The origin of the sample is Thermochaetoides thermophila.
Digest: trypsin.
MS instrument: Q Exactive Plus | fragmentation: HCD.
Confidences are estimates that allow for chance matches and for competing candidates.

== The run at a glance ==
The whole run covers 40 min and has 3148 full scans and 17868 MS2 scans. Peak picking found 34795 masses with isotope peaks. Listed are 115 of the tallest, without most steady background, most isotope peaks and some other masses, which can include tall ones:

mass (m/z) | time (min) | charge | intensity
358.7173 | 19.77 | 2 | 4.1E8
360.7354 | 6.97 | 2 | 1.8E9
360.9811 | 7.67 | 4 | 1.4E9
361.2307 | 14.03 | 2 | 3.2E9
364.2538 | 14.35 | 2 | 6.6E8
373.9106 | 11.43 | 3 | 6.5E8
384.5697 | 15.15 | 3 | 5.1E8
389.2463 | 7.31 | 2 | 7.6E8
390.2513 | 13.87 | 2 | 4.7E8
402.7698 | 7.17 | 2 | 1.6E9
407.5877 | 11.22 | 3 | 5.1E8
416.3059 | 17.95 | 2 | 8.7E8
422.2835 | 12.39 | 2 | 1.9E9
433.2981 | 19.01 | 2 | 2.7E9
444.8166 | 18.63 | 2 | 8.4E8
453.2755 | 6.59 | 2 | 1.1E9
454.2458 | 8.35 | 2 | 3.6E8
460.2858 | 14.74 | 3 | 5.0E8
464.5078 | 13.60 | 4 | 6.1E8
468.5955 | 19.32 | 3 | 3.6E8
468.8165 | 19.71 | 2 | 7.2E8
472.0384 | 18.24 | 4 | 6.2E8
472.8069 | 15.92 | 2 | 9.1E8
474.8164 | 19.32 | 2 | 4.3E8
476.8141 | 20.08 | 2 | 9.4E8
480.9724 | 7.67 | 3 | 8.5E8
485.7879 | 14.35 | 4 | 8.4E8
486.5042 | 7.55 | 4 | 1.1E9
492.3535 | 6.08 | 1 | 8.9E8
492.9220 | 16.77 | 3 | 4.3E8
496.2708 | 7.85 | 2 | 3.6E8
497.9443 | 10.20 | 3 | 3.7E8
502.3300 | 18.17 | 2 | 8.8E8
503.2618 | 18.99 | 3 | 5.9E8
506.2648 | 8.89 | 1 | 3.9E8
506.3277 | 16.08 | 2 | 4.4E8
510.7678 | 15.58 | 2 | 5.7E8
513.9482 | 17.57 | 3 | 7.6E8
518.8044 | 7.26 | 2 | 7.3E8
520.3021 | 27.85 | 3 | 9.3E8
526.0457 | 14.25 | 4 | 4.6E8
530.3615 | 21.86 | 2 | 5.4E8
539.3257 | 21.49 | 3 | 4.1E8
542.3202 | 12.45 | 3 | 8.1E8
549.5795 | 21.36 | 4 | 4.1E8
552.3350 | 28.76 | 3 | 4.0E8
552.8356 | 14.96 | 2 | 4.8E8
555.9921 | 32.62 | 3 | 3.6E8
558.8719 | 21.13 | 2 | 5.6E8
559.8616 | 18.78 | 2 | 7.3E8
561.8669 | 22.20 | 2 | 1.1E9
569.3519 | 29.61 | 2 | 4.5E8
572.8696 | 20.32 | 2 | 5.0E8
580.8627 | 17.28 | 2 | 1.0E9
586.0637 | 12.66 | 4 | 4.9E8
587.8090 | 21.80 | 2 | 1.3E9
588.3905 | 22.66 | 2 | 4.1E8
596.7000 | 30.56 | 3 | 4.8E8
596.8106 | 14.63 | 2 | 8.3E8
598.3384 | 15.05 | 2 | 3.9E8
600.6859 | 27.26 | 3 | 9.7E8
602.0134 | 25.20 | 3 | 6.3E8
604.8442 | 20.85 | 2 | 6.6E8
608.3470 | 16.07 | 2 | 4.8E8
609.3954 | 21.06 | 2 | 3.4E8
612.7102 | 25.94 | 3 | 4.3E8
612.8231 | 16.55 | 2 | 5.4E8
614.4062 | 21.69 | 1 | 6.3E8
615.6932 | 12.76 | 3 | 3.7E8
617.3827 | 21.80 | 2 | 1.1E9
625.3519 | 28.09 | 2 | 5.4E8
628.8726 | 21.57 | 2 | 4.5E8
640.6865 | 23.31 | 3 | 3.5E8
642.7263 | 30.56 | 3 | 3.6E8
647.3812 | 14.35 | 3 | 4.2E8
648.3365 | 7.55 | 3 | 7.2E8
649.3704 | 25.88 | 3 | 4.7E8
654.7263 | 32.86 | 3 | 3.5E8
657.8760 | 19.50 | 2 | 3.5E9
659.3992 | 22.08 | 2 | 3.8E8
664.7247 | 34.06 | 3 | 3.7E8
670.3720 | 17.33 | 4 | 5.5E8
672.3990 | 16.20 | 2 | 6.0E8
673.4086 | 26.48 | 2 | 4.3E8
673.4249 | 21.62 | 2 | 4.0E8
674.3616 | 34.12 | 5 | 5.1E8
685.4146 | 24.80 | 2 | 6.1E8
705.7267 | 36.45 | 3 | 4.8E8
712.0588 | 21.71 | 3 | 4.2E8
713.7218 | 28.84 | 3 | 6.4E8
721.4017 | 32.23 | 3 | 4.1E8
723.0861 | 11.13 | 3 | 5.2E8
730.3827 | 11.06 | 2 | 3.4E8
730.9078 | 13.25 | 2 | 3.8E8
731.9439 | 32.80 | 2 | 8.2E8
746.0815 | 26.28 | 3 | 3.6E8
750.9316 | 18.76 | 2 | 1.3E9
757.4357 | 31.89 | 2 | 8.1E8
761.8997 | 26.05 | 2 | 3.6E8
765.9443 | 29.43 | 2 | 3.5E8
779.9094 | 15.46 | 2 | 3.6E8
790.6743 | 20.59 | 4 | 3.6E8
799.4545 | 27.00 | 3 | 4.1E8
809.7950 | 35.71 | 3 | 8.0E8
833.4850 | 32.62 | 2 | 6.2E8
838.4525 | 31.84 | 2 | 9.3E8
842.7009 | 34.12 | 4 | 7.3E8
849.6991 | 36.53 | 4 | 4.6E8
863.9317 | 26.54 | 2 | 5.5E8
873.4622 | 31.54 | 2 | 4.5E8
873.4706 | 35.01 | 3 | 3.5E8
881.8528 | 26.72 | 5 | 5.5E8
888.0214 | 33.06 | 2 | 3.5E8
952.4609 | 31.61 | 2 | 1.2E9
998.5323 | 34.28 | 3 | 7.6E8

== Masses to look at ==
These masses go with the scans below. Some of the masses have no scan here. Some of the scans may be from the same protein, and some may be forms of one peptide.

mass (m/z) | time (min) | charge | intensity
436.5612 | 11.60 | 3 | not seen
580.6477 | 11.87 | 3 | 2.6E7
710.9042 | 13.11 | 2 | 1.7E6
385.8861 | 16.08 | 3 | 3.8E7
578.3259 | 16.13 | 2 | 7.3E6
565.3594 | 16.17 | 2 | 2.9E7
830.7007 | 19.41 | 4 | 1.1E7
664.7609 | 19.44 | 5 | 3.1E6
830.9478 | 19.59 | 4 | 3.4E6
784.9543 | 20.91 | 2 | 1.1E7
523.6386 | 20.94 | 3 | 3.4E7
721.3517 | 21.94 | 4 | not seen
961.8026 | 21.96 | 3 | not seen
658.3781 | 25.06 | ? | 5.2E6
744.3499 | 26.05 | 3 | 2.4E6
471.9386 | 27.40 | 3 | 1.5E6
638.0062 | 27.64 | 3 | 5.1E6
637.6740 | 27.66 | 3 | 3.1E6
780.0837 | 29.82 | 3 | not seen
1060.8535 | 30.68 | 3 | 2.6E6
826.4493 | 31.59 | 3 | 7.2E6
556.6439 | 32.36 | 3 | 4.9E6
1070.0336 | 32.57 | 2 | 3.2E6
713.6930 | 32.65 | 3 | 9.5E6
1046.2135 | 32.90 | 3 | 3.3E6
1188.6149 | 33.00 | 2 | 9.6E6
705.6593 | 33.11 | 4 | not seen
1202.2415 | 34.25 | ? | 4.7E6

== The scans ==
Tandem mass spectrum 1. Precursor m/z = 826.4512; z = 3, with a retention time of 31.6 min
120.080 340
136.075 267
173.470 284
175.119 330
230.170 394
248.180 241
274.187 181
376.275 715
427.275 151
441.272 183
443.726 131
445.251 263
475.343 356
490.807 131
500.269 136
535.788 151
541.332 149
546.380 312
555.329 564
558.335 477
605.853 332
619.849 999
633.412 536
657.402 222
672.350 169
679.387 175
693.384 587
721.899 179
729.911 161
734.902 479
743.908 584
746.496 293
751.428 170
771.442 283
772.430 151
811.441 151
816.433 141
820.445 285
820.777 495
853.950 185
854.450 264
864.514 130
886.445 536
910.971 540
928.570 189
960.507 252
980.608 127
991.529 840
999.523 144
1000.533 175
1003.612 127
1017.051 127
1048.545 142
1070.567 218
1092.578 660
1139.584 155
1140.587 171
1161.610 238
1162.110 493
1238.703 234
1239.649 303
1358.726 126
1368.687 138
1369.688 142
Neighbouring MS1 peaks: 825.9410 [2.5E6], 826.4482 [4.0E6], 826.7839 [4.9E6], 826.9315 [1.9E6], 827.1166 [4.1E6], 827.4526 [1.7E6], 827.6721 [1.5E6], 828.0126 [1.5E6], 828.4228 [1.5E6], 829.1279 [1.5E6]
Ions assigned: 120.080 -> immonium F | 136.075 -> immonium Y | 175.119 -> y1 | 230.170 -> cleaved tag | 441.272 -> b6^2+ | 445.251 -> y4 | 490.807 -> b7^2+ | 555.329 -> b8^2+ | 558.335 -> y5 | 619.849 -> b9^2+ | 657.402 -> y6 | 693.384 -> b10^2+ | 734.902 -> b11-H2O^2+ | 743.908 -> b11^2+ | 751.428 -> b5-NH3 | 771.442 -> y7 | 811.441 -> y8-NH3 | 816.433 -> b12-H2O^2+ | 820.445 -> precursor-H2O^3+ | 820.777 -> precursor-NH3^3+ | 853.950 -> b13^2+ | 854.450 -> b13^2+ 13C | 864.514 -> b6-NH3 | 910.971 -> b14^2+ | 960.507 -> b15^2+ | 980.608 -> b7 | 991.529 -> y9 | 1017.051 -> b16^2+ | 1092.578 -> y10 | 1238.703 -> b9 | 1239.649 -> y11 | 1368.687 -> y12 | 1369.688 -> y12 13C
Interpretation: (+229.16)-DRPGLLVEEFTYGNVLAQAR
Probability: 0.99

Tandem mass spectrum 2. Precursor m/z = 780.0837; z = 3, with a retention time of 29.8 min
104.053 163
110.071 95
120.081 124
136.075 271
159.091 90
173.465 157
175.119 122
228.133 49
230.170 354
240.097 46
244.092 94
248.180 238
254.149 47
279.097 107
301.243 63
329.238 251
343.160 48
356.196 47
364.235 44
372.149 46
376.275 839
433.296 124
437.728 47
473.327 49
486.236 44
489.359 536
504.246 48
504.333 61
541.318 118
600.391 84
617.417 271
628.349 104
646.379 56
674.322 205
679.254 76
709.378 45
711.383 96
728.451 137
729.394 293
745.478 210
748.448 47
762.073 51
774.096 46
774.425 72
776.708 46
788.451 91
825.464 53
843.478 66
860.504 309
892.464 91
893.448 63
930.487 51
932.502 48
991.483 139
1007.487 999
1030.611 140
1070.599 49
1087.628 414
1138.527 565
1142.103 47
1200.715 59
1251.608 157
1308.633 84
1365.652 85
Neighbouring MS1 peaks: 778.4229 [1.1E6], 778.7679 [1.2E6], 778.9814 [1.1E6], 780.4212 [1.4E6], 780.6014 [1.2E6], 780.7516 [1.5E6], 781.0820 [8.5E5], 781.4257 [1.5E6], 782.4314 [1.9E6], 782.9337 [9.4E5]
Ions assigned: 104.053 -> immonium M | 136.075 -> immonium Y | 228.133 -> int(IGG) | 230.170 -> cleaved tag | 244.092 -> int(DQ) | 279.097 -> int(YD) | 301.243 -> a1 | 329.238 -> b1 | 343.160 -> int(GGLD) | 372.149 -> int(DQQ) | 376.275 -> y1 | 489.359 -> y2 | 541.318 -> b3 | 600.391 -> y3-NH3 | 617.417 -> y3 | 628.349 -> b4 | 679.254 -> int(PDSTYD) | 711.383 -> b5-H2O | 728.451 -> y4-NH3 | 729.394 -> b5 | 745.478 -> y4 | 843.478 -> y5-NH3 | 860.504 -> y5 | 892.464 -> b6 | 1007.487 -> b7 | 1030.611 -> y7 | 1070.599 -> y8-NH3 | 1087.628 -> y8 | 1138.527 -> b8 | 1200.715 -> y9 | 1251.608 -> b9 | 1308.633 -> b10 | 1365.652 -> b11
Interpretation: (+229.16)-VPDSTYDMIGGLDQQIK(+229.16)
Probability: 0.99

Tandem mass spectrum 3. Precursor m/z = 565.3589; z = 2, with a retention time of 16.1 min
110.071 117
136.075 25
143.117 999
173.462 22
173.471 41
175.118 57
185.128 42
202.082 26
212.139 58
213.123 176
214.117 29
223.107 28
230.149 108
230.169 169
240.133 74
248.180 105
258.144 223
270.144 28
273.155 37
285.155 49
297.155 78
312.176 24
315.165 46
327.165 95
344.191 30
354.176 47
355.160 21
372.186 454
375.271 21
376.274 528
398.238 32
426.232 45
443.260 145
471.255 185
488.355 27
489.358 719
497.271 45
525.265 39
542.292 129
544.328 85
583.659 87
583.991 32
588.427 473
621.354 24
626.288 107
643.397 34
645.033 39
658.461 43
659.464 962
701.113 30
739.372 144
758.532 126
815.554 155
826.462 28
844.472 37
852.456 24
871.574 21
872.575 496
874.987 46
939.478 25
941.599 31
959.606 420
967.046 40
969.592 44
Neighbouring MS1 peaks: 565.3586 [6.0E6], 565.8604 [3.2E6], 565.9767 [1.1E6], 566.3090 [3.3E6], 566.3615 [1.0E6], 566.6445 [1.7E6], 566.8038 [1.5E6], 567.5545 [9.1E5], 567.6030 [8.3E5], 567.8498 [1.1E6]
Ions assigned: nothing assigned
Interpretation: none found

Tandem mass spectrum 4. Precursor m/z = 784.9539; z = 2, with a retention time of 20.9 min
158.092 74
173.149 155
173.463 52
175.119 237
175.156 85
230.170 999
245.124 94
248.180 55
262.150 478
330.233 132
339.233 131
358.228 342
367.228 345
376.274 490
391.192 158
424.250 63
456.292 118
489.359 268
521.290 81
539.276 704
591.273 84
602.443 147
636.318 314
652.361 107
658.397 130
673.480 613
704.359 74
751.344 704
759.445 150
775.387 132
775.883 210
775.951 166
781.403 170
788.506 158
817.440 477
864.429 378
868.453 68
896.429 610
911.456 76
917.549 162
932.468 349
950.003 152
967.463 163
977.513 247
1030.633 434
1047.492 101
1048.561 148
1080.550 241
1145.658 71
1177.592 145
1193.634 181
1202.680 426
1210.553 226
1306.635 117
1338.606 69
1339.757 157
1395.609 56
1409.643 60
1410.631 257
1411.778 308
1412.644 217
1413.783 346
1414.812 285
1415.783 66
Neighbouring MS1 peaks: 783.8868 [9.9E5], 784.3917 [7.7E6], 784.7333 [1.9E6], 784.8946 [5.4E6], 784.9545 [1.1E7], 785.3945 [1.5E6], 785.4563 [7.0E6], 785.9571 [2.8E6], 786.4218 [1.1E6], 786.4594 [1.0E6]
Ions assigned: 230.170 -> cleaved tag | 339.233 -> a1 | 367.228 -> b1 | 376.274 -> y1 | 424.250 -> b2 | 489.359 -> y2 | 539.276 -> b3 | 602.443 -> y3 | 652.361 -> b4 | 673.480 -> y4 | 775.951 -> precursor-H2O^2+ | 781.403 -> b5 | 788.506 -> y5 | 896.429 -> b6 | 917.549 -> y6 | 967.463 -> b7 | 1030.633 -> y7 | 1080.550 -> b8 | 1145.658 -> y8 | 1193.634 -> b9 | 1202.680 -> y9
Interpretation: (+229.16)-HGDIEDALLK(+229.16)
Probability: 0.99
Likely interfering peptide: (+229.16)-QYDDILAEESR, charge 2, m/z 784.39; its peaks: 175.119 -> y1 | 262.150 -> y2 | 391.192 -> y3 | 521.290 -> b2 | 591.273 -> y5 | 636.318 -> b3 | 704.359 -> y6 | 751.344 -> b4 | 817.440 -> y7 | 864.429 -> b5 | 932.468 -> y8 | 977.513 -> b6 | 1047.492 -> y9 | 1177.592 -> b8 | 1210.553 -> y10 | 1306.635 -> b9

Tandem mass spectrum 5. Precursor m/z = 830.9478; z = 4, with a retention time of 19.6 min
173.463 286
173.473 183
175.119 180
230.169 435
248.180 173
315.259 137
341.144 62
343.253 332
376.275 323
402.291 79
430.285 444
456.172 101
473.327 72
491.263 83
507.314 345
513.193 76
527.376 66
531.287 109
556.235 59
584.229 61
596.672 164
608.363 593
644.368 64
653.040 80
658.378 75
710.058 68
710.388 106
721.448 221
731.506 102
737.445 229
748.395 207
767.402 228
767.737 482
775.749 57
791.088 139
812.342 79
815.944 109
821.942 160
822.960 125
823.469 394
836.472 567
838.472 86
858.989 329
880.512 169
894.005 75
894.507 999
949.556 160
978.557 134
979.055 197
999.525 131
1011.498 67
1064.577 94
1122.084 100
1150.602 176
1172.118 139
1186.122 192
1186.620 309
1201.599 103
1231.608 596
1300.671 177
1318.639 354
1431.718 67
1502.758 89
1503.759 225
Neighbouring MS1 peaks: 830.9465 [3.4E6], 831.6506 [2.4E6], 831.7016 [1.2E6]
Ions assigned: 230.169 -> cleaved tag | 341.144 -> int(PAGD) | 376.275 -> y1 | 456.172 -> int(PAGDD) | 507.314 -> y2 | 513.193 -> int(PAGDDG) | 596.672 -> b11^3+ | 608.363 -> y3 | 710.058 -> b15^3+ | 710.388 -> b15^3+ 13C | 721.448 -> y4 | 737.445 -> b7^2+ | 748.395 -> b16^3+ | 767.402 -> b17^3+ | 767.737 -> b17^3+ 13C | 791.088 -> b18^3+ | 823.469 -> b9^2+ | 836.472 -> y5 | 858.989 -> b10^2+ | 894.507 -> b11^2+ | 949.556 -> y6 | 978.557 -> b13^2+ | 979.055 -> b13^2+ 13C | 1064.577 -> b15^2+ | 1122.084 -> b16^2+ | 1150.602 -> b17^2+ | 1186.122 -> b18^2+ | 1186.620 -> b18^2+ 13C
Interpretation: (+229.16)-VK(+229.16)K(+229.16)EEGDGDAAPAGDDGAIDLTMK(+229.16) selected as M+1
Probability: 0.99

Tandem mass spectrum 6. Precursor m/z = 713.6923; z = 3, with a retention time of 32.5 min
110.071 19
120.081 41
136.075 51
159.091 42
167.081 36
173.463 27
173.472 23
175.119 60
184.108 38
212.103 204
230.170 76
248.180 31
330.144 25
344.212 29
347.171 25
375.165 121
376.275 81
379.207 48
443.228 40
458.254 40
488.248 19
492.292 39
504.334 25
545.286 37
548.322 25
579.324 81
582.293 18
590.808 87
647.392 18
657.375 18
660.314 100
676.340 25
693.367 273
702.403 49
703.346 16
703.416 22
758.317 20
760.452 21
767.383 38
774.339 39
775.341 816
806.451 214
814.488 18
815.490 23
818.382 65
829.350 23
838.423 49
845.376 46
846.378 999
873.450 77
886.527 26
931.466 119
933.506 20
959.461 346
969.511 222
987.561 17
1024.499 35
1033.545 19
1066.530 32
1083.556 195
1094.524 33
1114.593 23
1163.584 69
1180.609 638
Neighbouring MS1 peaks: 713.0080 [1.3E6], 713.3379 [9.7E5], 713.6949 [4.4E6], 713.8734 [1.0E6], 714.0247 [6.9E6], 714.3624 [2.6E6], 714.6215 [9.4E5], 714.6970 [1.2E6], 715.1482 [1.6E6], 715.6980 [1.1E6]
Ions assigned: 120.081 -> immonium F | 136.075 -> immonium Y | 175.119 -> y1 | 184.108 -> int(PN-CO) | 212.103 -> int(PN) | 230.170 -> cleaved tag | 344.212 -> b1 | 375.165 -> int(PNY) | 379.207 -> y3 | 458.254 -> b2 | 488.248 -> int(IPNY) | 492.292 -> y4 | 545.286 -> b3 | 579.324 -> y5 | 582.293 -> y10-NH3^2+ | 590.808 -> y10^2+ | 660.314 -> b4 | 676.340 -> y6-NH3 | 693.367 -> y6 | 758.317 -> b5-NH3 | 775.341 -> b5 | 806.451 -> y7 | 818.382 -> a6 | 829.350 -> b6-NH3 | 846.378 -> b6 | 931.466 -> a7 | 959.461 -> b7 | 969.511 -> y8 | 1066.530 -> y9-NH3 | 1083.556 -> y9 | 1163.584 -> y10-NH3 | 1180.609 -> y10
Interpretation: (+229.16)-NNSDDAIPNYLNSLGFR
Probability: 0.99

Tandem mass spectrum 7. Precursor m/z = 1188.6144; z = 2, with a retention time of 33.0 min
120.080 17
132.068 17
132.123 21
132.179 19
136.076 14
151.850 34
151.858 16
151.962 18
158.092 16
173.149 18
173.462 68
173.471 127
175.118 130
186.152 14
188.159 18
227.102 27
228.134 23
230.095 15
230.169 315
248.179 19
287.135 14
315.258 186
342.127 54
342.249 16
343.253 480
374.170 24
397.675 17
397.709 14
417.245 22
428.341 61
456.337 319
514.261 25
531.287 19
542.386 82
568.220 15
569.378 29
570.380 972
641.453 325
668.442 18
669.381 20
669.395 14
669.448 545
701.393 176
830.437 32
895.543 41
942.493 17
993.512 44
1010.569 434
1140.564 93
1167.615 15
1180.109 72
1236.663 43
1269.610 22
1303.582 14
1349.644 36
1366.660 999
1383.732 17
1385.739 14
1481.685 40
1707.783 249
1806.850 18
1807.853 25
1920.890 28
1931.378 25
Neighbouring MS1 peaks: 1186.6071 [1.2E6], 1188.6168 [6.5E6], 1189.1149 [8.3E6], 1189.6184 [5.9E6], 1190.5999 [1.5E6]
Ions assigned: 120.080 -> immonium F | 136.076 -> immonium Y | 158.092 -> y1-NH3 | 175.118 -> y1 | 227.102 -> int(PE) | 228.134 -> int(IN) | 230.169 -> cleaved tag | 287.135 -> y2-NH3 | 315.258 -> a1 | 342.127 -> int(PED) | 343.253 -> b1 | 374.170 -> int(PEF) | 417.245 -> y3 | 428.341 -> a2 | 456.337 -> b2 | 514.261 -> y4-NH3 | 531.287 -> y4 | 542.386 -> a3 | 568.220 -> int(PEDPE) | 570.380 -> b3 | 641.453 -> a4 | 669.448 -> b4 | 701.393 -> y6 | 830.437 -> y7 | 895.543 -> b6 | 1010.569 -> b7 | 1140.564 -> y9 | 1180.109 -> precursor-NH3^2+ | 1236.663 -> b9 | 1269.610 -> y10 | 1349.644 -> y11-NH3 | 1366.660 -> y11 | 1383.732 -> b10 | 1481.685 -> y12 | 1707.783 -> y14 | 1806.850 -> y15 | 1807.853 -> y15 13C | 1920.890 -> y16
Interpretation: (+229.16)-LINVPEDPEFYEGLNLER
Probability: 0.99

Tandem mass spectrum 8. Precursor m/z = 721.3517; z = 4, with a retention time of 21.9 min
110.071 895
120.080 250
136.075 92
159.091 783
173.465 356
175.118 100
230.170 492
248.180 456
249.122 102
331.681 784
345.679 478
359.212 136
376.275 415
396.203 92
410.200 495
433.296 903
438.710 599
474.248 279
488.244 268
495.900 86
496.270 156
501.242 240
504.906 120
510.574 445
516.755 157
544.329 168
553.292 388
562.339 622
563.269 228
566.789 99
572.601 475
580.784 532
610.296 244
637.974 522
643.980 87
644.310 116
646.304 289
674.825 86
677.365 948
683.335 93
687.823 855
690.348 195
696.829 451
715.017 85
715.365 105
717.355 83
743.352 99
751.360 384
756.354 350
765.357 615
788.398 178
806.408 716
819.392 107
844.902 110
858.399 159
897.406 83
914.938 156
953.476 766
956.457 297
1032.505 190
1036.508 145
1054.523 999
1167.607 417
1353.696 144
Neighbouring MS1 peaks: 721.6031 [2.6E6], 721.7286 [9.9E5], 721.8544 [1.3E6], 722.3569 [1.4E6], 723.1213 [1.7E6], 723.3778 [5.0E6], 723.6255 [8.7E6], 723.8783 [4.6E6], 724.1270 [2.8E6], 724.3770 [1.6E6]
Ions assigned: 110.071 -> immonium H | 120.080 -> immonium F | 159.091 -> immonium W | 230.170 -> cleaved tag | 249.122 -> int(TF) | 345.679 -> b4^2+ | 359.212 -> b1 | 376.275 -> y1 | 410.200 -> b5^2+ | 433.296 -> y2 | 438.710 -> b6^2+ | 488.244 -> b7^2+ | 496.270 -> b2 | 510.574 -> b12^3+ | 516.755 -> b8^2+ | 544.329 -> y3-H2O | 553.292 -> b3 | 562.339 -> y3 | 572.601 -> b13^3+ | 580.784 -> b9^2+ | 610.296 -> b14^3+ | 643.980 -> b15^3+ | 644.310 -> b15^3+ 13C | 646.304 -> b10^2+ | 677.365 -> y4 | 687.823 -> b11-H2O^2+ | 690.348 -> b4 | 696.829 -> b11^2+ | 756.354 -> b12-H2O^2+ | 765.357 -> b12^2+ | 788.398 -> y5-H2O | 806.408 -> y5 | 819.392 -> b5 | 858.399 -> b13^2+ | 914.938 -> b14^2+ | 953.476 -> y6 | 956.457 -> b15-H2O^2+ | 1032.505 -> b8 | 1036.508 -> y7-H2O | 1054.523 -> y7 | 1167.607 -> y8 | 1353.696 -> y9
Interpretation: (+229.16)-EHGHEGVGQMTHWLTFEDEGK(+229.16)
Probability: 0.99

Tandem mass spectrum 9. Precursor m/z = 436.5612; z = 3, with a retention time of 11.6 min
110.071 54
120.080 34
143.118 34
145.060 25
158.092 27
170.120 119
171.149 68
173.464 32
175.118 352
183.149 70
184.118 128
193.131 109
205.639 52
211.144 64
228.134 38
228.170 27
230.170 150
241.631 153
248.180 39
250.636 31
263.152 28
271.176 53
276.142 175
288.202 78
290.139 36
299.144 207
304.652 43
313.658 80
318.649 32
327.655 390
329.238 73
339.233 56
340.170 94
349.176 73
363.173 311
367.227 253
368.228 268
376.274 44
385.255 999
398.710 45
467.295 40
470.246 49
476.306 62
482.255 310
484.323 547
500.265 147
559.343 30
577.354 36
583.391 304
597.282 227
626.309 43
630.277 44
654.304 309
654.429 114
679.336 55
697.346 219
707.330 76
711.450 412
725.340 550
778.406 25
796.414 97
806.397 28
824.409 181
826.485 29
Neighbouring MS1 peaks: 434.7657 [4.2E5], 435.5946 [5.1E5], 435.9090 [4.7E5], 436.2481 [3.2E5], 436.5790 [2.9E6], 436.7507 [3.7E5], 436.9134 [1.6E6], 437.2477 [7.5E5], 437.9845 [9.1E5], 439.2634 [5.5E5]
Ions assigned: 110.071 -> immonium H | 120.080 -> immonium F | 158.092 -> y1-NH3 | 175.118 -> y1 | 230.170 -> cleaved tag | 329.238 -> b1 | 470.246 -> y3 | 476.306 -> b2 | 559.343 -> b3-H2O | 577.354 -> b3 | 630.277 -> y4
Interpretation: (+229.16)-VFTTC(+57.02)TH(+57.02)R
Probability: 0.40

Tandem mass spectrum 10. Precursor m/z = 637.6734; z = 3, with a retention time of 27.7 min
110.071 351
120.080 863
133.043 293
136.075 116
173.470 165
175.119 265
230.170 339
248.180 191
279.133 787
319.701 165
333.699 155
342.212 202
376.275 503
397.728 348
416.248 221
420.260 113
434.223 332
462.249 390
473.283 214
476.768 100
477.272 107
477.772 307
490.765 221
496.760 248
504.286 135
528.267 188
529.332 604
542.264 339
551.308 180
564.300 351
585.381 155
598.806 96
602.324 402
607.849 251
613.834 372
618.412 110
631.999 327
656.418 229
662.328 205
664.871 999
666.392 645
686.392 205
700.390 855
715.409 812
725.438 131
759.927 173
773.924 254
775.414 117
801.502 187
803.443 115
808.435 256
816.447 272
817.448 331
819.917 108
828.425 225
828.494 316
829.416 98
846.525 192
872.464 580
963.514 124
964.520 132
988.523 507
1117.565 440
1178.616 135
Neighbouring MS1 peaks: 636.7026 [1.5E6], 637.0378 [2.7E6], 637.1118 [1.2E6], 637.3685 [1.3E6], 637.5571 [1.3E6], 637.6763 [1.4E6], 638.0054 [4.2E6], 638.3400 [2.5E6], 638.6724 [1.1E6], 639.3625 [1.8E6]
Ions assigned: 110.071 -> immonium H | 133.043 -> immonium C(cam) | 175.119 -> y1 | 230.170 -> cleaved tag | 333.699 -> b3^2+ | 342.212 -> y3-NH3 | 397.728 -> b4^2+ | 416.248 -> b1 | 462.249 -> b5^2+ | 473.283 -> y4 | 529.332 -> b2 | 542.264 -> b6^2+ | 598.806 -> b7^2+ | 602.324 -> y5 | 631.999 -> precursor-NH3^3+ | 666.392 -> b3 | 715.409 -> y6 | 828.494 -> y7 | 988.523 -> y8 | 1117.565 -> y9
Interpretation: (+229.16)-WLHQEC(+57.02)ILENALR
Probability: 0.99

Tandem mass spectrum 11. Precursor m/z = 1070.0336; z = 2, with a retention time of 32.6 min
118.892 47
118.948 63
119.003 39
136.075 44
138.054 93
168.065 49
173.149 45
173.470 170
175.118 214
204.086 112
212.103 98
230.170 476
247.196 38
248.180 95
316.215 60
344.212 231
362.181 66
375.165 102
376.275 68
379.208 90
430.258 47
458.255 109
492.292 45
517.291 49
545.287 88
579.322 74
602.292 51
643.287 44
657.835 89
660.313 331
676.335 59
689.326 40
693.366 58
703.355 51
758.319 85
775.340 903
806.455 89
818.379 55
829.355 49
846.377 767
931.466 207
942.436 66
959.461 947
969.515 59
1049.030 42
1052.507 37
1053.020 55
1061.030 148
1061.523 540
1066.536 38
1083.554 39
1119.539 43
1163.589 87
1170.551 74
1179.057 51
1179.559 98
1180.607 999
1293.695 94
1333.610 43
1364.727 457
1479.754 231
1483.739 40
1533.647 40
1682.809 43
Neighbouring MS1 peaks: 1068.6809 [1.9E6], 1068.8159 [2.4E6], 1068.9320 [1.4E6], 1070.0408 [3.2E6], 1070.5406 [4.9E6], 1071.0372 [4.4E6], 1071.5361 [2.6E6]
The same neutral mass as scan 6, in a different charge state and at about the same time. The peaks in common include scan 6's y3, y4, y5, y6, y7, y8, y9 and y10.
Ions assigned: 136.075 -> immonium Y | 175.118 -> y1 | 212.103 -> int(PN) | 230.170 -> cleaved tag | 316.215 -> a1 | 344.212 -> b1 | 362.181 -> y3-NH3 | 375.165 -> int(PNY) | 379.208 -> y3 | 430.258 -> a2 | 458.255 -> b2 | 492.292 -> y4 | 517.291 -> a3 | 545.287 -> b3 | 579.322 -> y5 | 602.292 -> int(PNYLN) | 643.287 -> b4-NH3 | 660.313 -> b4 | 676.335 -> y6-NH3 | 689.326 -> int(PNYLNS) | 693.366 -> y6 | 758.319 -> b5-NH3 | 775.340 -> b5 | 806.455 -> y7 | 818.379 -> a6 | 829.355 -> b6-NH3 | 846.377 -> b6 | 931.466 -> a7 | 942.436 -> b7-NH3 | 959.461 -> b7 | 969.515 -> y8 | 1061.030 -> precursor-H2O^2+ | 1061.523 -> precursor-NH3^2+ | 1066.536 -> y9-NH3 | 1083.554 -> y9 | 1163.589 -> y10-NH3 | 1170.551 -> b9 | 1180.607 -> y10 | 1293.695 -> y11 | 1333.610 -> b10 | 1364.727 -> y12 | 1479.754 -> y13
Interpretation: (+229.16)-NNSDDAIPNYLNSLGFR
Probability: 0.99

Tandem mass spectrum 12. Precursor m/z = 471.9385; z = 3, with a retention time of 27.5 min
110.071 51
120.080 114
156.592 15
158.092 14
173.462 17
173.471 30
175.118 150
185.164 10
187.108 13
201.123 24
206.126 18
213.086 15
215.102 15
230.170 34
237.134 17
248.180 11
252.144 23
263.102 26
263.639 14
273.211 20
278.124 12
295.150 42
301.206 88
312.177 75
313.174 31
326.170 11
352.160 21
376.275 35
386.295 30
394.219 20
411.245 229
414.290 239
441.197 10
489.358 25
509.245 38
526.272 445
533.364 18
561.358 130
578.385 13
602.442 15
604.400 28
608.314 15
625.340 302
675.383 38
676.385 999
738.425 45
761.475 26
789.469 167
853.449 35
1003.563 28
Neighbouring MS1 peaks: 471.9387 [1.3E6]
Ions assigned: 110.071 -> immonium H | 120.080 -> immonium F | 156.592 -> y2^2+ | 158.092 -> y1-NH3 | 175.118 -> y1 | 187.108 -> int(VD-CO) | 206.126 -> y3^2+ | 215.102 -> int(VD) | 230.170 -> cleaved tag | 237.134 -> int(VH) | 263.102 -> int(FD) | 263.639 -> y4^2+ | 273.211 -> a1 | 295.150 -> y2-NH3 | 301.206 -> b1 | 312.177 -> y2 | 313.174 -> y5^2+ | 352.160 -> int(DVH) | 386.295 -> a2 | 394.219 -> y3-NH3 | 411.245 -> y3 | 414.290 -> b2 | 509.245 -> y4-NH3 | 526.272 -> y4 | 533.364 -> a3 | 561.358 -> b3 | 608.314 -> y5-NH3 | 625.340 -> y5 | 676.385 -> b4 | 738.425 -> y6 | 761.475 -> a5 | 789.469 -> b5 | 853.449 -> y7 | 1003.563 -> b7
Interpretation: (+229.16)-ALFDIVDVHR
Probability: 0.99

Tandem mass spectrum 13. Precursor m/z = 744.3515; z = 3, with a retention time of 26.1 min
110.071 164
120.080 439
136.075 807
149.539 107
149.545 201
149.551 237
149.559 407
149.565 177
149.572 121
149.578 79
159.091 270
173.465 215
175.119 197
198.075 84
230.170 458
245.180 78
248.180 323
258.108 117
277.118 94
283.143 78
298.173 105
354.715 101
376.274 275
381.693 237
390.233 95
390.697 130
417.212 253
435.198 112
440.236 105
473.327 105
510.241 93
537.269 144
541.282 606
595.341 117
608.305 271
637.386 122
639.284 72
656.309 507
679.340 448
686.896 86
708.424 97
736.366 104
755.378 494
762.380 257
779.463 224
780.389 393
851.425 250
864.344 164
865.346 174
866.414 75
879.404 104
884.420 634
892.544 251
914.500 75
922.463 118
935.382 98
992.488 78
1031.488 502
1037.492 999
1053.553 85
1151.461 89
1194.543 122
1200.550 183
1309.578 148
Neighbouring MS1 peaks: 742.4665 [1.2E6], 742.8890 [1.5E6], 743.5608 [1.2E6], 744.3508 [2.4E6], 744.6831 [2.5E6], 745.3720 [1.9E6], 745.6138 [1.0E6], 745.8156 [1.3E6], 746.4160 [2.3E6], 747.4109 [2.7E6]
Ions assigned: 110.071 -> immonium H | 120.080 -> immonium F | 136.075 -> immonium Y | 175.119 -> y1 | 230.170 -> cleaved tag | 258.108 -> int(AAD) | 277.118 -> int(FE) | 440.236 -> y4 | 537.269 -> b2 | 541.282 -> y5 | 608.305 -> b3 | 639.284 -> y6-NH3 | 656.309 -> y6 | 679.340 -> b4 | 755.378 -> y7 | 762.380 -> b5-H2O | 780.389 -> b5 | 851.425 -> b6 | 866.414 -> y8-H2O | 884.420 -> y8 | 922.463 -> b7 | 1031.488 -> y9 | 1037.492 -> b8 | 1194.543 -> y10 | 1200.550 -> b9 | 1309.578 -> y11
Interpretation: (+229.16)-FC(+57.02)AATAADYFEVDTGHAR
Probability: 0.99

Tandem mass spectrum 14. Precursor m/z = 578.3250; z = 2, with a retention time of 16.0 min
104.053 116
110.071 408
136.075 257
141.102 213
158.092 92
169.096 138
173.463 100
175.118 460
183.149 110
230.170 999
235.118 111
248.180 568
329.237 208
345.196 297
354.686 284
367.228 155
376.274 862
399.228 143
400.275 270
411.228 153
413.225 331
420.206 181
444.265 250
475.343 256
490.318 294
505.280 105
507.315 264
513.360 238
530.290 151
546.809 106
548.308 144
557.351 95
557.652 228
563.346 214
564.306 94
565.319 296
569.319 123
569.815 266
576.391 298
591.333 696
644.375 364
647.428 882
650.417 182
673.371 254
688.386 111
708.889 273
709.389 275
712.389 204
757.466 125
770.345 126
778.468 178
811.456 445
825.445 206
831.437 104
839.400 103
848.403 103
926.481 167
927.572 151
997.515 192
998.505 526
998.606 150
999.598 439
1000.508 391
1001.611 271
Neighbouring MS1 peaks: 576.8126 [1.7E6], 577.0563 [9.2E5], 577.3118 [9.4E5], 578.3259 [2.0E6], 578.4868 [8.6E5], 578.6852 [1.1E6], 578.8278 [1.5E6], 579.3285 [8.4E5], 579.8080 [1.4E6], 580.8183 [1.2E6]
Ions assigned: 110.071 -> immonium H | 158.092 -> y1-NH3 | 175.118 -> y1 | 230.170 -> cleaved tag | 345.196 -> b1 | 413.225 -> b5^2+ | 444.265 -> b2 | 565.319 -> y5 | 569.319 -> precursor-H2O^2+ | 569.815 -> precursor-NH3^2+ | 591.333 -> b3 | 688.386 -> b4 | 712.389 -> y6 | 811.456 -> y7 | 825.445 -> b5
Interpretation: (+229.16)-DVFPHVGR
Probability: 0.99

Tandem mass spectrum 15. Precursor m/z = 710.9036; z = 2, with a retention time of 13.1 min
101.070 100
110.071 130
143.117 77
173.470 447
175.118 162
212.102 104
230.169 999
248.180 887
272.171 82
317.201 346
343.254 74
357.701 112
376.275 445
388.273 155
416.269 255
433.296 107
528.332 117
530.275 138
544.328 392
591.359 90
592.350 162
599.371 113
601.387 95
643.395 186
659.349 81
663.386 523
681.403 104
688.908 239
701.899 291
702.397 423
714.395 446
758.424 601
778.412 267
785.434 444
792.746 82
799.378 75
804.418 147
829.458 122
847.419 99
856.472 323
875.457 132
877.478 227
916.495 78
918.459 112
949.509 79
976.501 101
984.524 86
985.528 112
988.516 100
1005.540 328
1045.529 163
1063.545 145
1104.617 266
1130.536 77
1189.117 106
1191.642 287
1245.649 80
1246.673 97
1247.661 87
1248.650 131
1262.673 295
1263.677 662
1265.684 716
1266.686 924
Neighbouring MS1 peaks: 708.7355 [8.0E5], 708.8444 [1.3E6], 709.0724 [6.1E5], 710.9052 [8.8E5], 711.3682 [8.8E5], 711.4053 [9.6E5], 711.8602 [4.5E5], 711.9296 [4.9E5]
Ions assigned: 101.070 -> immonium Q | 230.169 -> cleaved tag | 317.201 -> b1 | 376.275 -> y1 | 388.273 -> a2 | 416.269 -> b2 | 544.328 -> b3 | 592.350 -> y3 | 643.395 -> b4 | 663.386 -> y4 | 701.899 -> precursor-H2O^2+ | 702.397 -> precursor-NH3^2+ | 758.424 -> b5 | 778.412 -> y5 | 829.458 -> b6 | 877.478 -> y6 | 916.495 -> b7 | 988.516 -> y7-NH3 | 1005.540 -> y7 | 1045.529 -> b8 | 1104.617 -> y8
Interpretation: (+229.16)-SVQVDASEK(+229.16)
Probability: 0.99

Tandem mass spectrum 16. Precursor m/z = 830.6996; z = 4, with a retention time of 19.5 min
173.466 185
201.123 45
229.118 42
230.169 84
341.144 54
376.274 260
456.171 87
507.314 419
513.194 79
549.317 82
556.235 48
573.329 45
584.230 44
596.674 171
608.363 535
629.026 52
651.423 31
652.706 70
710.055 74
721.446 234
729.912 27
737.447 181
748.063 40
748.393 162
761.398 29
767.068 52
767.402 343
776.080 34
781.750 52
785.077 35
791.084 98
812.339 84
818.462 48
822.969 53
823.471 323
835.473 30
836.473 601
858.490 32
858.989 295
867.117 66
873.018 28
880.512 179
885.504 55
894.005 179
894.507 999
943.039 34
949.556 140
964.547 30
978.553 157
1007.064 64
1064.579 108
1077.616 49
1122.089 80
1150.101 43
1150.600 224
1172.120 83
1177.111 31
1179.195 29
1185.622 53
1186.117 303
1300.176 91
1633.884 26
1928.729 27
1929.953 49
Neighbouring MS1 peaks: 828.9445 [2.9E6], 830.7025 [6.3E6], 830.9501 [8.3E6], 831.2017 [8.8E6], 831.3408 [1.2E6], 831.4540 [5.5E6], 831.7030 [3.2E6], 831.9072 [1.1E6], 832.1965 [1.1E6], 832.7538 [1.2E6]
Ions assigned: 201.123 -> int(ID-CO) | 229.118 -> int(ID) | 230.169 -> cleaved tag | 341.144 -> int(PAGD) | 376.274 -> y1 | 456.171 -> int(PAGDD) | 507.314 -> y2 | 513.194 -> int(PAGDDG) | 549.317 -> b9^3+ | 596.674 -> b11^3+ | 608.363 -> y3 | 629.026 -> b12^3+ | 651.423 -> b5^2+ | 652.706 -> b13^3+ | 710.055 -> b15^3+ | 721.446 -> y4 | 737.447 -> b7^2+ | 748.393 -> b16^3+ | 767.402 -> b17^3+ | 791.084 -> b18^3+ | 818.462 -> y5-H2O | 823.471 -> b9^2+ | 836.473 -> y5 | 858.989 -> b10^2+ | 867.117 -> b20^3+ | 885.504 -> b11-H2O^2+ | 894.507 -> b11^2+ | 943.039 -> b12^2+ | 949.556 -> y6 | 978.553 -> b13^2+ | 1007.064 -> b14^2+ | 1064.579 -> b15^2+ | 1077.616 -> y8 | 1122.089 -> b16^2+ | 1150.600 -> b17^2+ | 1177.111 -> b18-H2O^2+ | 1186.117 -> b18^2+ | 1300.176 -> b20^2+
Interpretation: (+229.16)-VK(+229.16)K(+229.16)EEGDGDAAPAGDDGAIDLTMK(+229.16)
Probability: 0.99

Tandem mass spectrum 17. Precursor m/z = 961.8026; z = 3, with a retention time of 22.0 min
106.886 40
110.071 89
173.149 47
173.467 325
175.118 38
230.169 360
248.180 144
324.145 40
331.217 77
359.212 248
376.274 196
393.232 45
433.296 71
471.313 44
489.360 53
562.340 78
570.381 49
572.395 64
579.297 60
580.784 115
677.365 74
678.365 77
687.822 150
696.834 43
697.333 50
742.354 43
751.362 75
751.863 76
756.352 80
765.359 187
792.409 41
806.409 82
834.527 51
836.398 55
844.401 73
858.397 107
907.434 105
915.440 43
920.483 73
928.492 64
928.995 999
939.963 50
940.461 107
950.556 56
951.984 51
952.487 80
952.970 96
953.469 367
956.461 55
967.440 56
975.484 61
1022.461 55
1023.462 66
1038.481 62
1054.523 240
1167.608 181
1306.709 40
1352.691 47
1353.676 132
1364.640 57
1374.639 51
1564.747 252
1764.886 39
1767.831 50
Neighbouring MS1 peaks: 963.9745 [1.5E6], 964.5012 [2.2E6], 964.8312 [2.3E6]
Ions assigned: 110.071 -> immonium H | 230.169 -> cleaved tag | 331.217 -> a1 | 359.212 -> b1 | 376.274 -> y1 | 433.296 -> y2 | 562.340 -> y3 | 580.784 -> b9^2+ | 677.365 -> y4 | 678.365 -> y4 13C | 687.822 -> b11-H2O^2+ | 696.834 -> b11^2+ | 697.333 -> b11^2+ 13C | 756.352 -> b12-H2O^2+ | 765.359 -> b12^2+ | 806.409 -> y5 | 858.397 -> b13^2+ | 953.469 -> y6 | 956.461 -> b15-H2O^2+ | 975.484 -> b7 | 1054.523 -> y7 | 1167.608 -> y8 | 1353.676 -> y9 | 1374.639 -> b11-H2O
Interpretation: (+229.16)-EHGHEGVGQMTHWLTFEDEGK(+229.16) selected as M+1
Probability: 0.99

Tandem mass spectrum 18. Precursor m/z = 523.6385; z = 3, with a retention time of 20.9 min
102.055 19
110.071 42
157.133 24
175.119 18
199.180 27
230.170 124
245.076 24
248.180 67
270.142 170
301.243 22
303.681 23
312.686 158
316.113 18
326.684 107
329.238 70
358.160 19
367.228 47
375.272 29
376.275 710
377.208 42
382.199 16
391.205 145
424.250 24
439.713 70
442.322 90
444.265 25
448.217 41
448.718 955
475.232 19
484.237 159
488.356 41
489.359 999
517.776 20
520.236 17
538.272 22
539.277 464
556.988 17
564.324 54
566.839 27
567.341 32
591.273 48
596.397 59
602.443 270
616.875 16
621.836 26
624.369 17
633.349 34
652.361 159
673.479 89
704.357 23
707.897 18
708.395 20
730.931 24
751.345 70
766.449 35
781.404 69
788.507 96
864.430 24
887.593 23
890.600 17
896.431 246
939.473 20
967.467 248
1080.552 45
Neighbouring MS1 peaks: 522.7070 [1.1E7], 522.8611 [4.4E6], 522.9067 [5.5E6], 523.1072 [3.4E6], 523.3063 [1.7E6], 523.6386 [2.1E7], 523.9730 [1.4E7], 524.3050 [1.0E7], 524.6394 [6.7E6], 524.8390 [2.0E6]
Same neutral mass as scan 4, in a different charge state and at about the same time. The peaks in common include scan 4's b6, b7, b8, y1, y2, y3, y4 and y5.
Ions assigned: 102.055 -> immonium E | 110.071 -> immonium H | 230.170 -> cleaved tag | 245.076 -> int(ED) | 270.142 -> b3^2+ | 316.113 -> int(EDA) | 326.684 -> b4^2+ | 358.160 -> int(DIE) | 367.228 -> b1 | 376.275 -> y1 | 382.199 -> b5-H2O^2+ | 391.205 -> b5^2+ | 424.250 -> b2 | 439.713 -> b6-H2O^2+ | 448.718 -> b6^2+ | 475.232 -> b7-H2O^2+ | 484.237 -> b7^2+ | 489.359 -> y2 | 539.277 -> b3 | 564.324 -> y8-H2O^2+ | 602.443 -> y3 | 624.369 -> a4 | 652.361 -> b4 | 673.479 -> y4 | 781.404 -> b5 | 788.507 -> y5 | 896.431 -> b6 | 939.473 -> a7 | 967.467 -> b7 | 1080.552 -> b8
Interpretation: (+229.16)-HGDIEDALLK(+229.16)
Probability: 0.99

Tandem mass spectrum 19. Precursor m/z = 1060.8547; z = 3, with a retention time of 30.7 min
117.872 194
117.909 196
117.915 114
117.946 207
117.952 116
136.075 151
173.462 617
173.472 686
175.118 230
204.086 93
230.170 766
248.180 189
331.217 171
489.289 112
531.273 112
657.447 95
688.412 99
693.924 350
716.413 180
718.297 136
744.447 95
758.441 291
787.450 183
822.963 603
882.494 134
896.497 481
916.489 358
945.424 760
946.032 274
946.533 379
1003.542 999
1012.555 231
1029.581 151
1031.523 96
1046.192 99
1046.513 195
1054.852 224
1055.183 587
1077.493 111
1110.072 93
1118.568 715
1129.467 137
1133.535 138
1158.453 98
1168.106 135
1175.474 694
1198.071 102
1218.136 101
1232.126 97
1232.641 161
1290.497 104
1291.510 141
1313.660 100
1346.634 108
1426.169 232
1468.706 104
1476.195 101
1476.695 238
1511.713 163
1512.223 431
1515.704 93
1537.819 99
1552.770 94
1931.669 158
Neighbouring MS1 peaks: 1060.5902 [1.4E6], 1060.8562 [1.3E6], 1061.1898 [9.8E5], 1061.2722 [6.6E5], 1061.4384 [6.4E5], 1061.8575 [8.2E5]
Ions assigned: 136.075 -> immonium Y | 175.118 -> y1 | 230.170 -> cleaved tag | 331.217 -> b1 | 489.289 -> b3 | 693.924 -> b10^2+ | 716.413 -> b6 | 718.297 -> y5 | 758.441 -> b11^2+ | 787.450 -> b7 | 822.963 -> b12^2+ | 896.497 -> b13^2+ | 916.489 -> b8 | 945.424 -> y7 | 946.032 -> b14^2+ | 946.533 -> b14^2+ 13C | 1003.542 -> b15^2+ | 1029.581 -> b9 | 1054.852 -> precursor-H2O^3+ | 1055.183 -> precursor-NH3^3+ | 1118.568 -> b17^2+ | 1158.453 -> y9-NH3 | 1168.106 -> b18^2+ | 1175.474 -> y9 | 1232.126 -> b19^2+ | 1290.497 -> y10 | 1291.510 -> y10 13C | 1313.660 -> b20^2+ | 1346.634 -> y21^2+
Interpretation: (+229.16)-TGTGGLAELK(+229.16)EEFVDN(+0.98)DVQYGYC(+57.02)R
Probability: 0.85

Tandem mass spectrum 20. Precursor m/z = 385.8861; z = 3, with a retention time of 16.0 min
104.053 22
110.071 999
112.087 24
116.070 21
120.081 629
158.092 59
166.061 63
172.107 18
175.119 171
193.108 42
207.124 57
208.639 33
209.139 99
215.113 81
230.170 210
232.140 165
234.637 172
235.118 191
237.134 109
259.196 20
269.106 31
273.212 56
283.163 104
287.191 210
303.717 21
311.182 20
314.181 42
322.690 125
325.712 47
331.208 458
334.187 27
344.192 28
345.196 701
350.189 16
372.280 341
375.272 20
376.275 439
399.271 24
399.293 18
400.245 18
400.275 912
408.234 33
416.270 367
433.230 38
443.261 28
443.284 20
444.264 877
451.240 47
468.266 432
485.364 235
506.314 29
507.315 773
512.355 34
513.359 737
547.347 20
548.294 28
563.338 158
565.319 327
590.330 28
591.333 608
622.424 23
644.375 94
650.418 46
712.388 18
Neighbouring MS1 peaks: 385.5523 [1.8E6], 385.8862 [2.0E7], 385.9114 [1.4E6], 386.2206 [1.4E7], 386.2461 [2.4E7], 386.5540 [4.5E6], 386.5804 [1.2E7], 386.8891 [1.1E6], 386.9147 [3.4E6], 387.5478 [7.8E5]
Same neutral mass as scan 14, at another charge and at about the same time. The peaks in common include that scan's b1, b2, b3, y1, y5 and y6.
Ions assigned: 110.071 -> immonium H | 112.087 -> immonium R-NH3 | 120.081 -> immonium F | 158.092 -> y1-NH3 | 175.119 -> y1 | 207.124 -> int(PH-CO) | 209.139 -> int(HV-CO) | 215.113 -> y2-NH3 | 230.170 -> cleaved tag | 232.140 -> y2 | 234.637 -> y4^2+ | 235.118 -> int(PH) | 237.134 -> int(HV) | 283.163 -> y5^2+ | 314.181 -> y3-NH3 | 331.208 -> y3 | 334.187 -> int(PHV) | 345.196 -> b1 | 416.270 -> a2 | 444.264 -> b2 | 451.240 -> y4-NH3 | 468.266 -> y4 | 548.294 -> y5-NH3 | 563.338 -> a3 | 565.319 -> y5 | 591.333 -> b3 | 712.388 -> y6
Interpretation: (+229.16)-DVFPHVGR
Probability: 0.99

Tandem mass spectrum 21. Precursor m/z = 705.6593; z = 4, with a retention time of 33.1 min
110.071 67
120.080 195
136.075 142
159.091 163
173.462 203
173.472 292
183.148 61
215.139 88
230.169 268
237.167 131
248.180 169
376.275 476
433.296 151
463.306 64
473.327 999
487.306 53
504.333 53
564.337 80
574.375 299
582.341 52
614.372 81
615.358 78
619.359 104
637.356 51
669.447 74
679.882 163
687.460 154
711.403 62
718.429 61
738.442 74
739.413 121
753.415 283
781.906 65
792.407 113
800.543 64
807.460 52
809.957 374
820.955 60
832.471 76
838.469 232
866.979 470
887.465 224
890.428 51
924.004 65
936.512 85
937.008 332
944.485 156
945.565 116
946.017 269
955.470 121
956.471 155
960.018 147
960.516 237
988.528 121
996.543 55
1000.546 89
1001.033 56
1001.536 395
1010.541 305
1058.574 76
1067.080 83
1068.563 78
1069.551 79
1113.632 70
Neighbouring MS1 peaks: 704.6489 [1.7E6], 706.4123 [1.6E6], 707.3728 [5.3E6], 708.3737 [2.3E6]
Ions assigned: 120.080 -> immonium F | 159.091 -> immonium W | 215.139 -> int(TL) | 230.169 -> cleaved tag | 237.167 -> y2^2+ | 376.275 -> y1 | 473.327 -> y2 | 487.306 -> int(EK(+229.16)) | 564.337 -> y8-NH3^2+ | 574.375 -> y3 | 614.372 -> b4 | 615.358 -> b7^2+ | 669.447 -> y4-H2O | 679.882 -> b8^2+ | 687.460 -> y4 | 753.415 -> b9^2+ | 800.543 -> y5 | 809.957 -> b10^2+ | 838.469 -> b11^2+ | 866.979 -> b12^2+ | 960.018 -> b13^2+ | 960.516 -> b13^2+ 13C | 1001.536 -> b14-H2O^2+ | 1010.541 -> b14^2+ | 1058.574 -> b15-NH3^2+ | 1067.080 -> b15^2+
Interpretation: (+229.16)-VVADEK(+229.16)EEFIGGWTLLTPK(+229.16)
Probability: 0.99

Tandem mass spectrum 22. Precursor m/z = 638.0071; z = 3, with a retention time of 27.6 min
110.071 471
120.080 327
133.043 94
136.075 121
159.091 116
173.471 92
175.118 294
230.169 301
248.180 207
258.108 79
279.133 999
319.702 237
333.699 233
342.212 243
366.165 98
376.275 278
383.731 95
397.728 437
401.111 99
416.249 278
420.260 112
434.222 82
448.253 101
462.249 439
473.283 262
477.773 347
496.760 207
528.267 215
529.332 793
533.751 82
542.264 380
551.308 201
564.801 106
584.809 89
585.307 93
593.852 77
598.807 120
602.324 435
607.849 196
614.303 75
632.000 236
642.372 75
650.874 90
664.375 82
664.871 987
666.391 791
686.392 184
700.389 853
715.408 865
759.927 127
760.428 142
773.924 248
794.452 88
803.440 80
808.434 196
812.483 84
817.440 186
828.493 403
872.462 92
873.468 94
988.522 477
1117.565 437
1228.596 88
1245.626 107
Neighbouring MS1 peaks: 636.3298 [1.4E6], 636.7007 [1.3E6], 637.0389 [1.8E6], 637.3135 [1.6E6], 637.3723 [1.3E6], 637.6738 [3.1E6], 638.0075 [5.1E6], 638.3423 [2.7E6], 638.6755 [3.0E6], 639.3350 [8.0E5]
Ions assigned: 110.071 -> immonium H | 133.043 -> immonium C(cam) | 159.091 -> immonium W | 175.118 -> y1 | 230.169 -> cleaved tag | 258.108 -> int(QE) | 333.699 -> b3^2+ | 342.212 -> y3-NH3 | 397.728 -> b4^2+ | 416.249 -> b1 | 462.249 -> b5^2+ | 473.283 -> y4 | 529.332 -> b2 | 533.751 -> b6-NH3^2+ | 542.264 -> b6^2+ | 598.807 -> b7^2+ | 602.324 -> y5 | 632.000 -> precursor-NH3^3+ | 666.391 -> b3 | 715.408 -> y6 | 794.452 -> b4 | 828.493 -> y7 | 988.522 -> y8 | 1117.565 -> y9 | 1228.596 -> y10-NH3 | 1245.626 -> y10
Interpretation: (+229.16)-WLHQEC(+57.02)ILENALR selected as M+1
Probability: 0.99

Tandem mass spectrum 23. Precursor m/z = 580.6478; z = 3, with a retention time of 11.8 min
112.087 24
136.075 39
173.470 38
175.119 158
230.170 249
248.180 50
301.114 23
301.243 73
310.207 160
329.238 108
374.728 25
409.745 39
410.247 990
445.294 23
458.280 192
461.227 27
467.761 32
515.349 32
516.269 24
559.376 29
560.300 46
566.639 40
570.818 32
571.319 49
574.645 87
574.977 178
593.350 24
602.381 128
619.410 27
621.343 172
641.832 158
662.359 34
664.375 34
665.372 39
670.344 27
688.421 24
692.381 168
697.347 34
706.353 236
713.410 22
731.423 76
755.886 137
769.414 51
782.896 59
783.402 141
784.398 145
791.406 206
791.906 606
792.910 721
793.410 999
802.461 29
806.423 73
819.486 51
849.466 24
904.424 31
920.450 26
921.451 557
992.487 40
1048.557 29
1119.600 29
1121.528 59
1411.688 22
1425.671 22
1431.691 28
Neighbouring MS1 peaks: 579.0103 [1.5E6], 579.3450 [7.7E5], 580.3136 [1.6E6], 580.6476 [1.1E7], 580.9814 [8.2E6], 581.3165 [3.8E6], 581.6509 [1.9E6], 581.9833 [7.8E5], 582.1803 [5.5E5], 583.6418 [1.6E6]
Ions assigned: 112.087 -> immonium R-NH3 | 136.075 -> immonium Y | 175.119 -> y1 | 230.170 -> cleaved tag | 301.114 -> int(AND) | 301.243 -> a1 | 310.207 -> y3^2+ | 329.238 -> b1 | 374.728 -> y4^2+ | 410.247 -> y5^2+ | 445.294 -> int(SK(+229.16)) | 458.280 -> b2 | 467.761 -> y6^2+ | 515.349 -> y2-NH3 | 516.269 -> y7-NH3^2+ | 560.300 -> y8^2+ | 574.645 -> precursor-H2O^3+ | 574.977 -> precursor-NH3^3+ | 593.350 -> a3 | 602.381 -> y3-NH3 | 619.410 -> y3 | 621.343 -> b3 | 641.832 -> y9^2+ | 692.381 -> b4 | 697.347 -> y10-H2O^2+ | 706.353 -> y10^2+ | 731.423 -> y4-NH3 | 802.461 -> y5-NH3 | 806.423 -> b5 | 819.486 -> y5 | 904.424 -> b6-NH3 | 921.451 -> b6 | 992.487 -> b7 | 1048.557 -> y7 | 1119.600 -> y8 | 1121.528 -> b8 | 1411.688 -> y10
Interpretation: (+229.16)-VEYANDAESK(+229.16)R
Probability: 0.99

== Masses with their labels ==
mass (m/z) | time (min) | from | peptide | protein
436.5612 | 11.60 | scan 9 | (+229.16)-VFTTC(+57.02)TH(+57.02)R (only a guess) | G domain-containing protein (G0SFR6), if the peptide is right
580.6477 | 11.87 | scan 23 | (+229.16)-VEYANDAESK(+229.16)R | Putative actin binding protein (G0S0L9)
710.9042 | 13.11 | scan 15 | (+229.16)-SVQVDASEK(+229.16) | Putative actin binding protein (G0S0L9)
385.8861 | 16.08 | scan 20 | (+229.16)-DVFPHVGR | Uncharacterized protein (G0SF23)
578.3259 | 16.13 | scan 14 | (+229.16)-DVFPHVGR | Uncharacterized protein (G0SF23)
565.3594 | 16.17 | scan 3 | unknown | -
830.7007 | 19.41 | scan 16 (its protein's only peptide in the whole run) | (+229.16)-VK(+229.16)K(+229.16)EEGDGDAAPAGDDGAIDLTMK(+229.16) | Initiation factor 2 beta-like protein (G0SDC3) (rests on one peptide)
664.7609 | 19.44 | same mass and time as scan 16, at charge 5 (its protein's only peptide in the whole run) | (+229.16)-VK(+229.16)K(+229.16)EEGDGDAAPAGDDGAIDLTMK(+229.16) | Initiation factor 2 beta-like protein (G0SDC3) (rests on one peptide)
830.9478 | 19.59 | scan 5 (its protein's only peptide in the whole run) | (+229.16)-VK(+229.16)K(+229.16)EEGDGDAAPAGDDGAIDLTMK(+229.16) selected as M+1 | Initiation factor 2 beta-like protein (G0SDC3) (rests on one peptide)
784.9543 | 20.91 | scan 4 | (+229.16)-HGDIEDALLK(+229.16) | Uncharacterized protein (G0SF23)
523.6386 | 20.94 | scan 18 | (+229.16)-HGDIEDALLK(+229.16) | Uncharacterized protein (G0SF23)
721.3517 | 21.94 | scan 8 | (+229.16)-EHGHEGVGQMTHWLTFEDEGK(+229.16) | G domain-containing protein (G0SFR6)
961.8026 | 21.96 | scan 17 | (+229.16)-EHGHEGVGQMTHWLTFEDEGK(+229.16) selected as M+1 | G domain-containing protein (G0SFR6)
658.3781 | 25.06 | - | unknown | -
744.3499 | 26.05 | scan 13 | (+229.16)-FC(+57.02)AATAADYFEVDTGHAR | G domain-containing protein (G0SFR6)
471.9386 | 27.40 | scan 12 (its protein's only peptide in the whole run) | (+229.16)-ALFDIVDVHR | GPI inositol-deacylase (G0S652) (rests on one peptide)
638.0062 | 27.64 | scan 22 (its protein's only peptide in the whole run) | (+229.16)-WLHQEC(+57.02)ILENALR selected as M+1 | BAH domain-containing protein (G0SCI9) (rests on one peptide)
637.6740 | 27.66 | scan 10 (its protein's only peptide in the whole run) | (+229.16)-WLHQEC(+57.02)ILENALR | BAH domain-containing protein (G0SCI9) (rests on one peptide)
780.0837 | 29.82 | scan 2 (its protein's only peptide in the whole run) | (+229.16)-VPDSTYDMIGGLDQQIK(+229.16) | 26S proteasome regulatory subunit 8 homolog (G0RYS1) (rests on one peptide)
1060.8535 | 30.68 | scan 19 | (+229.16)-TGTGGLAELK(+229.16)EEFVDN(+0.98)DVQYGYC(+57.02)R | Putative actin binding protein (G0S0L9)
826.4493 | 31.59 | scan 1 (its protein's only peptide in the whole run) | (+229.16)-DRPGLLVEEFTYGNVLAQAR | Aromatic amino acid aminotransferase-like protein (G0SE20) (rests on one peptide)
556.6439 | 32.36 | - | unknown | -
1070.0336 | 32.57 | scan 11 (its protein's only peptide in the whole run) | (+229.16)-NNSDDAIPNYLNSLGFR | Signal peptidase complex subunit 2 (G0S091) (rests on one peptide)
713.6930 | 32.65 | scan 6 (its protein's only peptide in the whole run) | (+229.16)-NNSDDAIPNYLNSLGFR | Signal peptidase complex subunit 2 (G0S091) (rests on one peptide)
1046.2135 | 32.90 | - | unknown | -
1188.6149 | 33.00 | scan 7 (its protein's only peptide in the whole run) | (+229.16)-LINVPEDPEFYEGLNLER | Large ribosomal subunit protein mL44 (G0S570) (rests on one peptide)
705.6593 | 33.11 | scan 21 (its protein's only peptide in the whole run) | (+229.16)-VVADEK(+229.16)EEFIGGWTLLTPK(+229.16) | Uncharacterized protein (G0SGL9) (rests on one peptide)
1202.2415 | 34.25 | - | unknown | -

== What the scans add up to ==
- Scans 4, 14, 18 and 20: 2 peptides of Uncharacterized protein (CTHT_0060540, G0SF23, Chaetomium thermophilum). These scans cover residues 45-54 and 249-256 of its 799 residues.
- Scans 8, 13 and 17: 2 peptides of G domain-containing protein (CTHT_0071850, G0SFR6, Chaetomium thermophilum). These scans cover residues 261-278 and 472-492 of its 521 residues. Scan 9 may belong here too.
- Scans 15, 19 and 23: 3 peptides of Putative actin binding protein (CTHT_0010480, G0S0L9, Chaetomium thermophilum). These scans cover residues 43-77 and 113-121 of its 336 residues.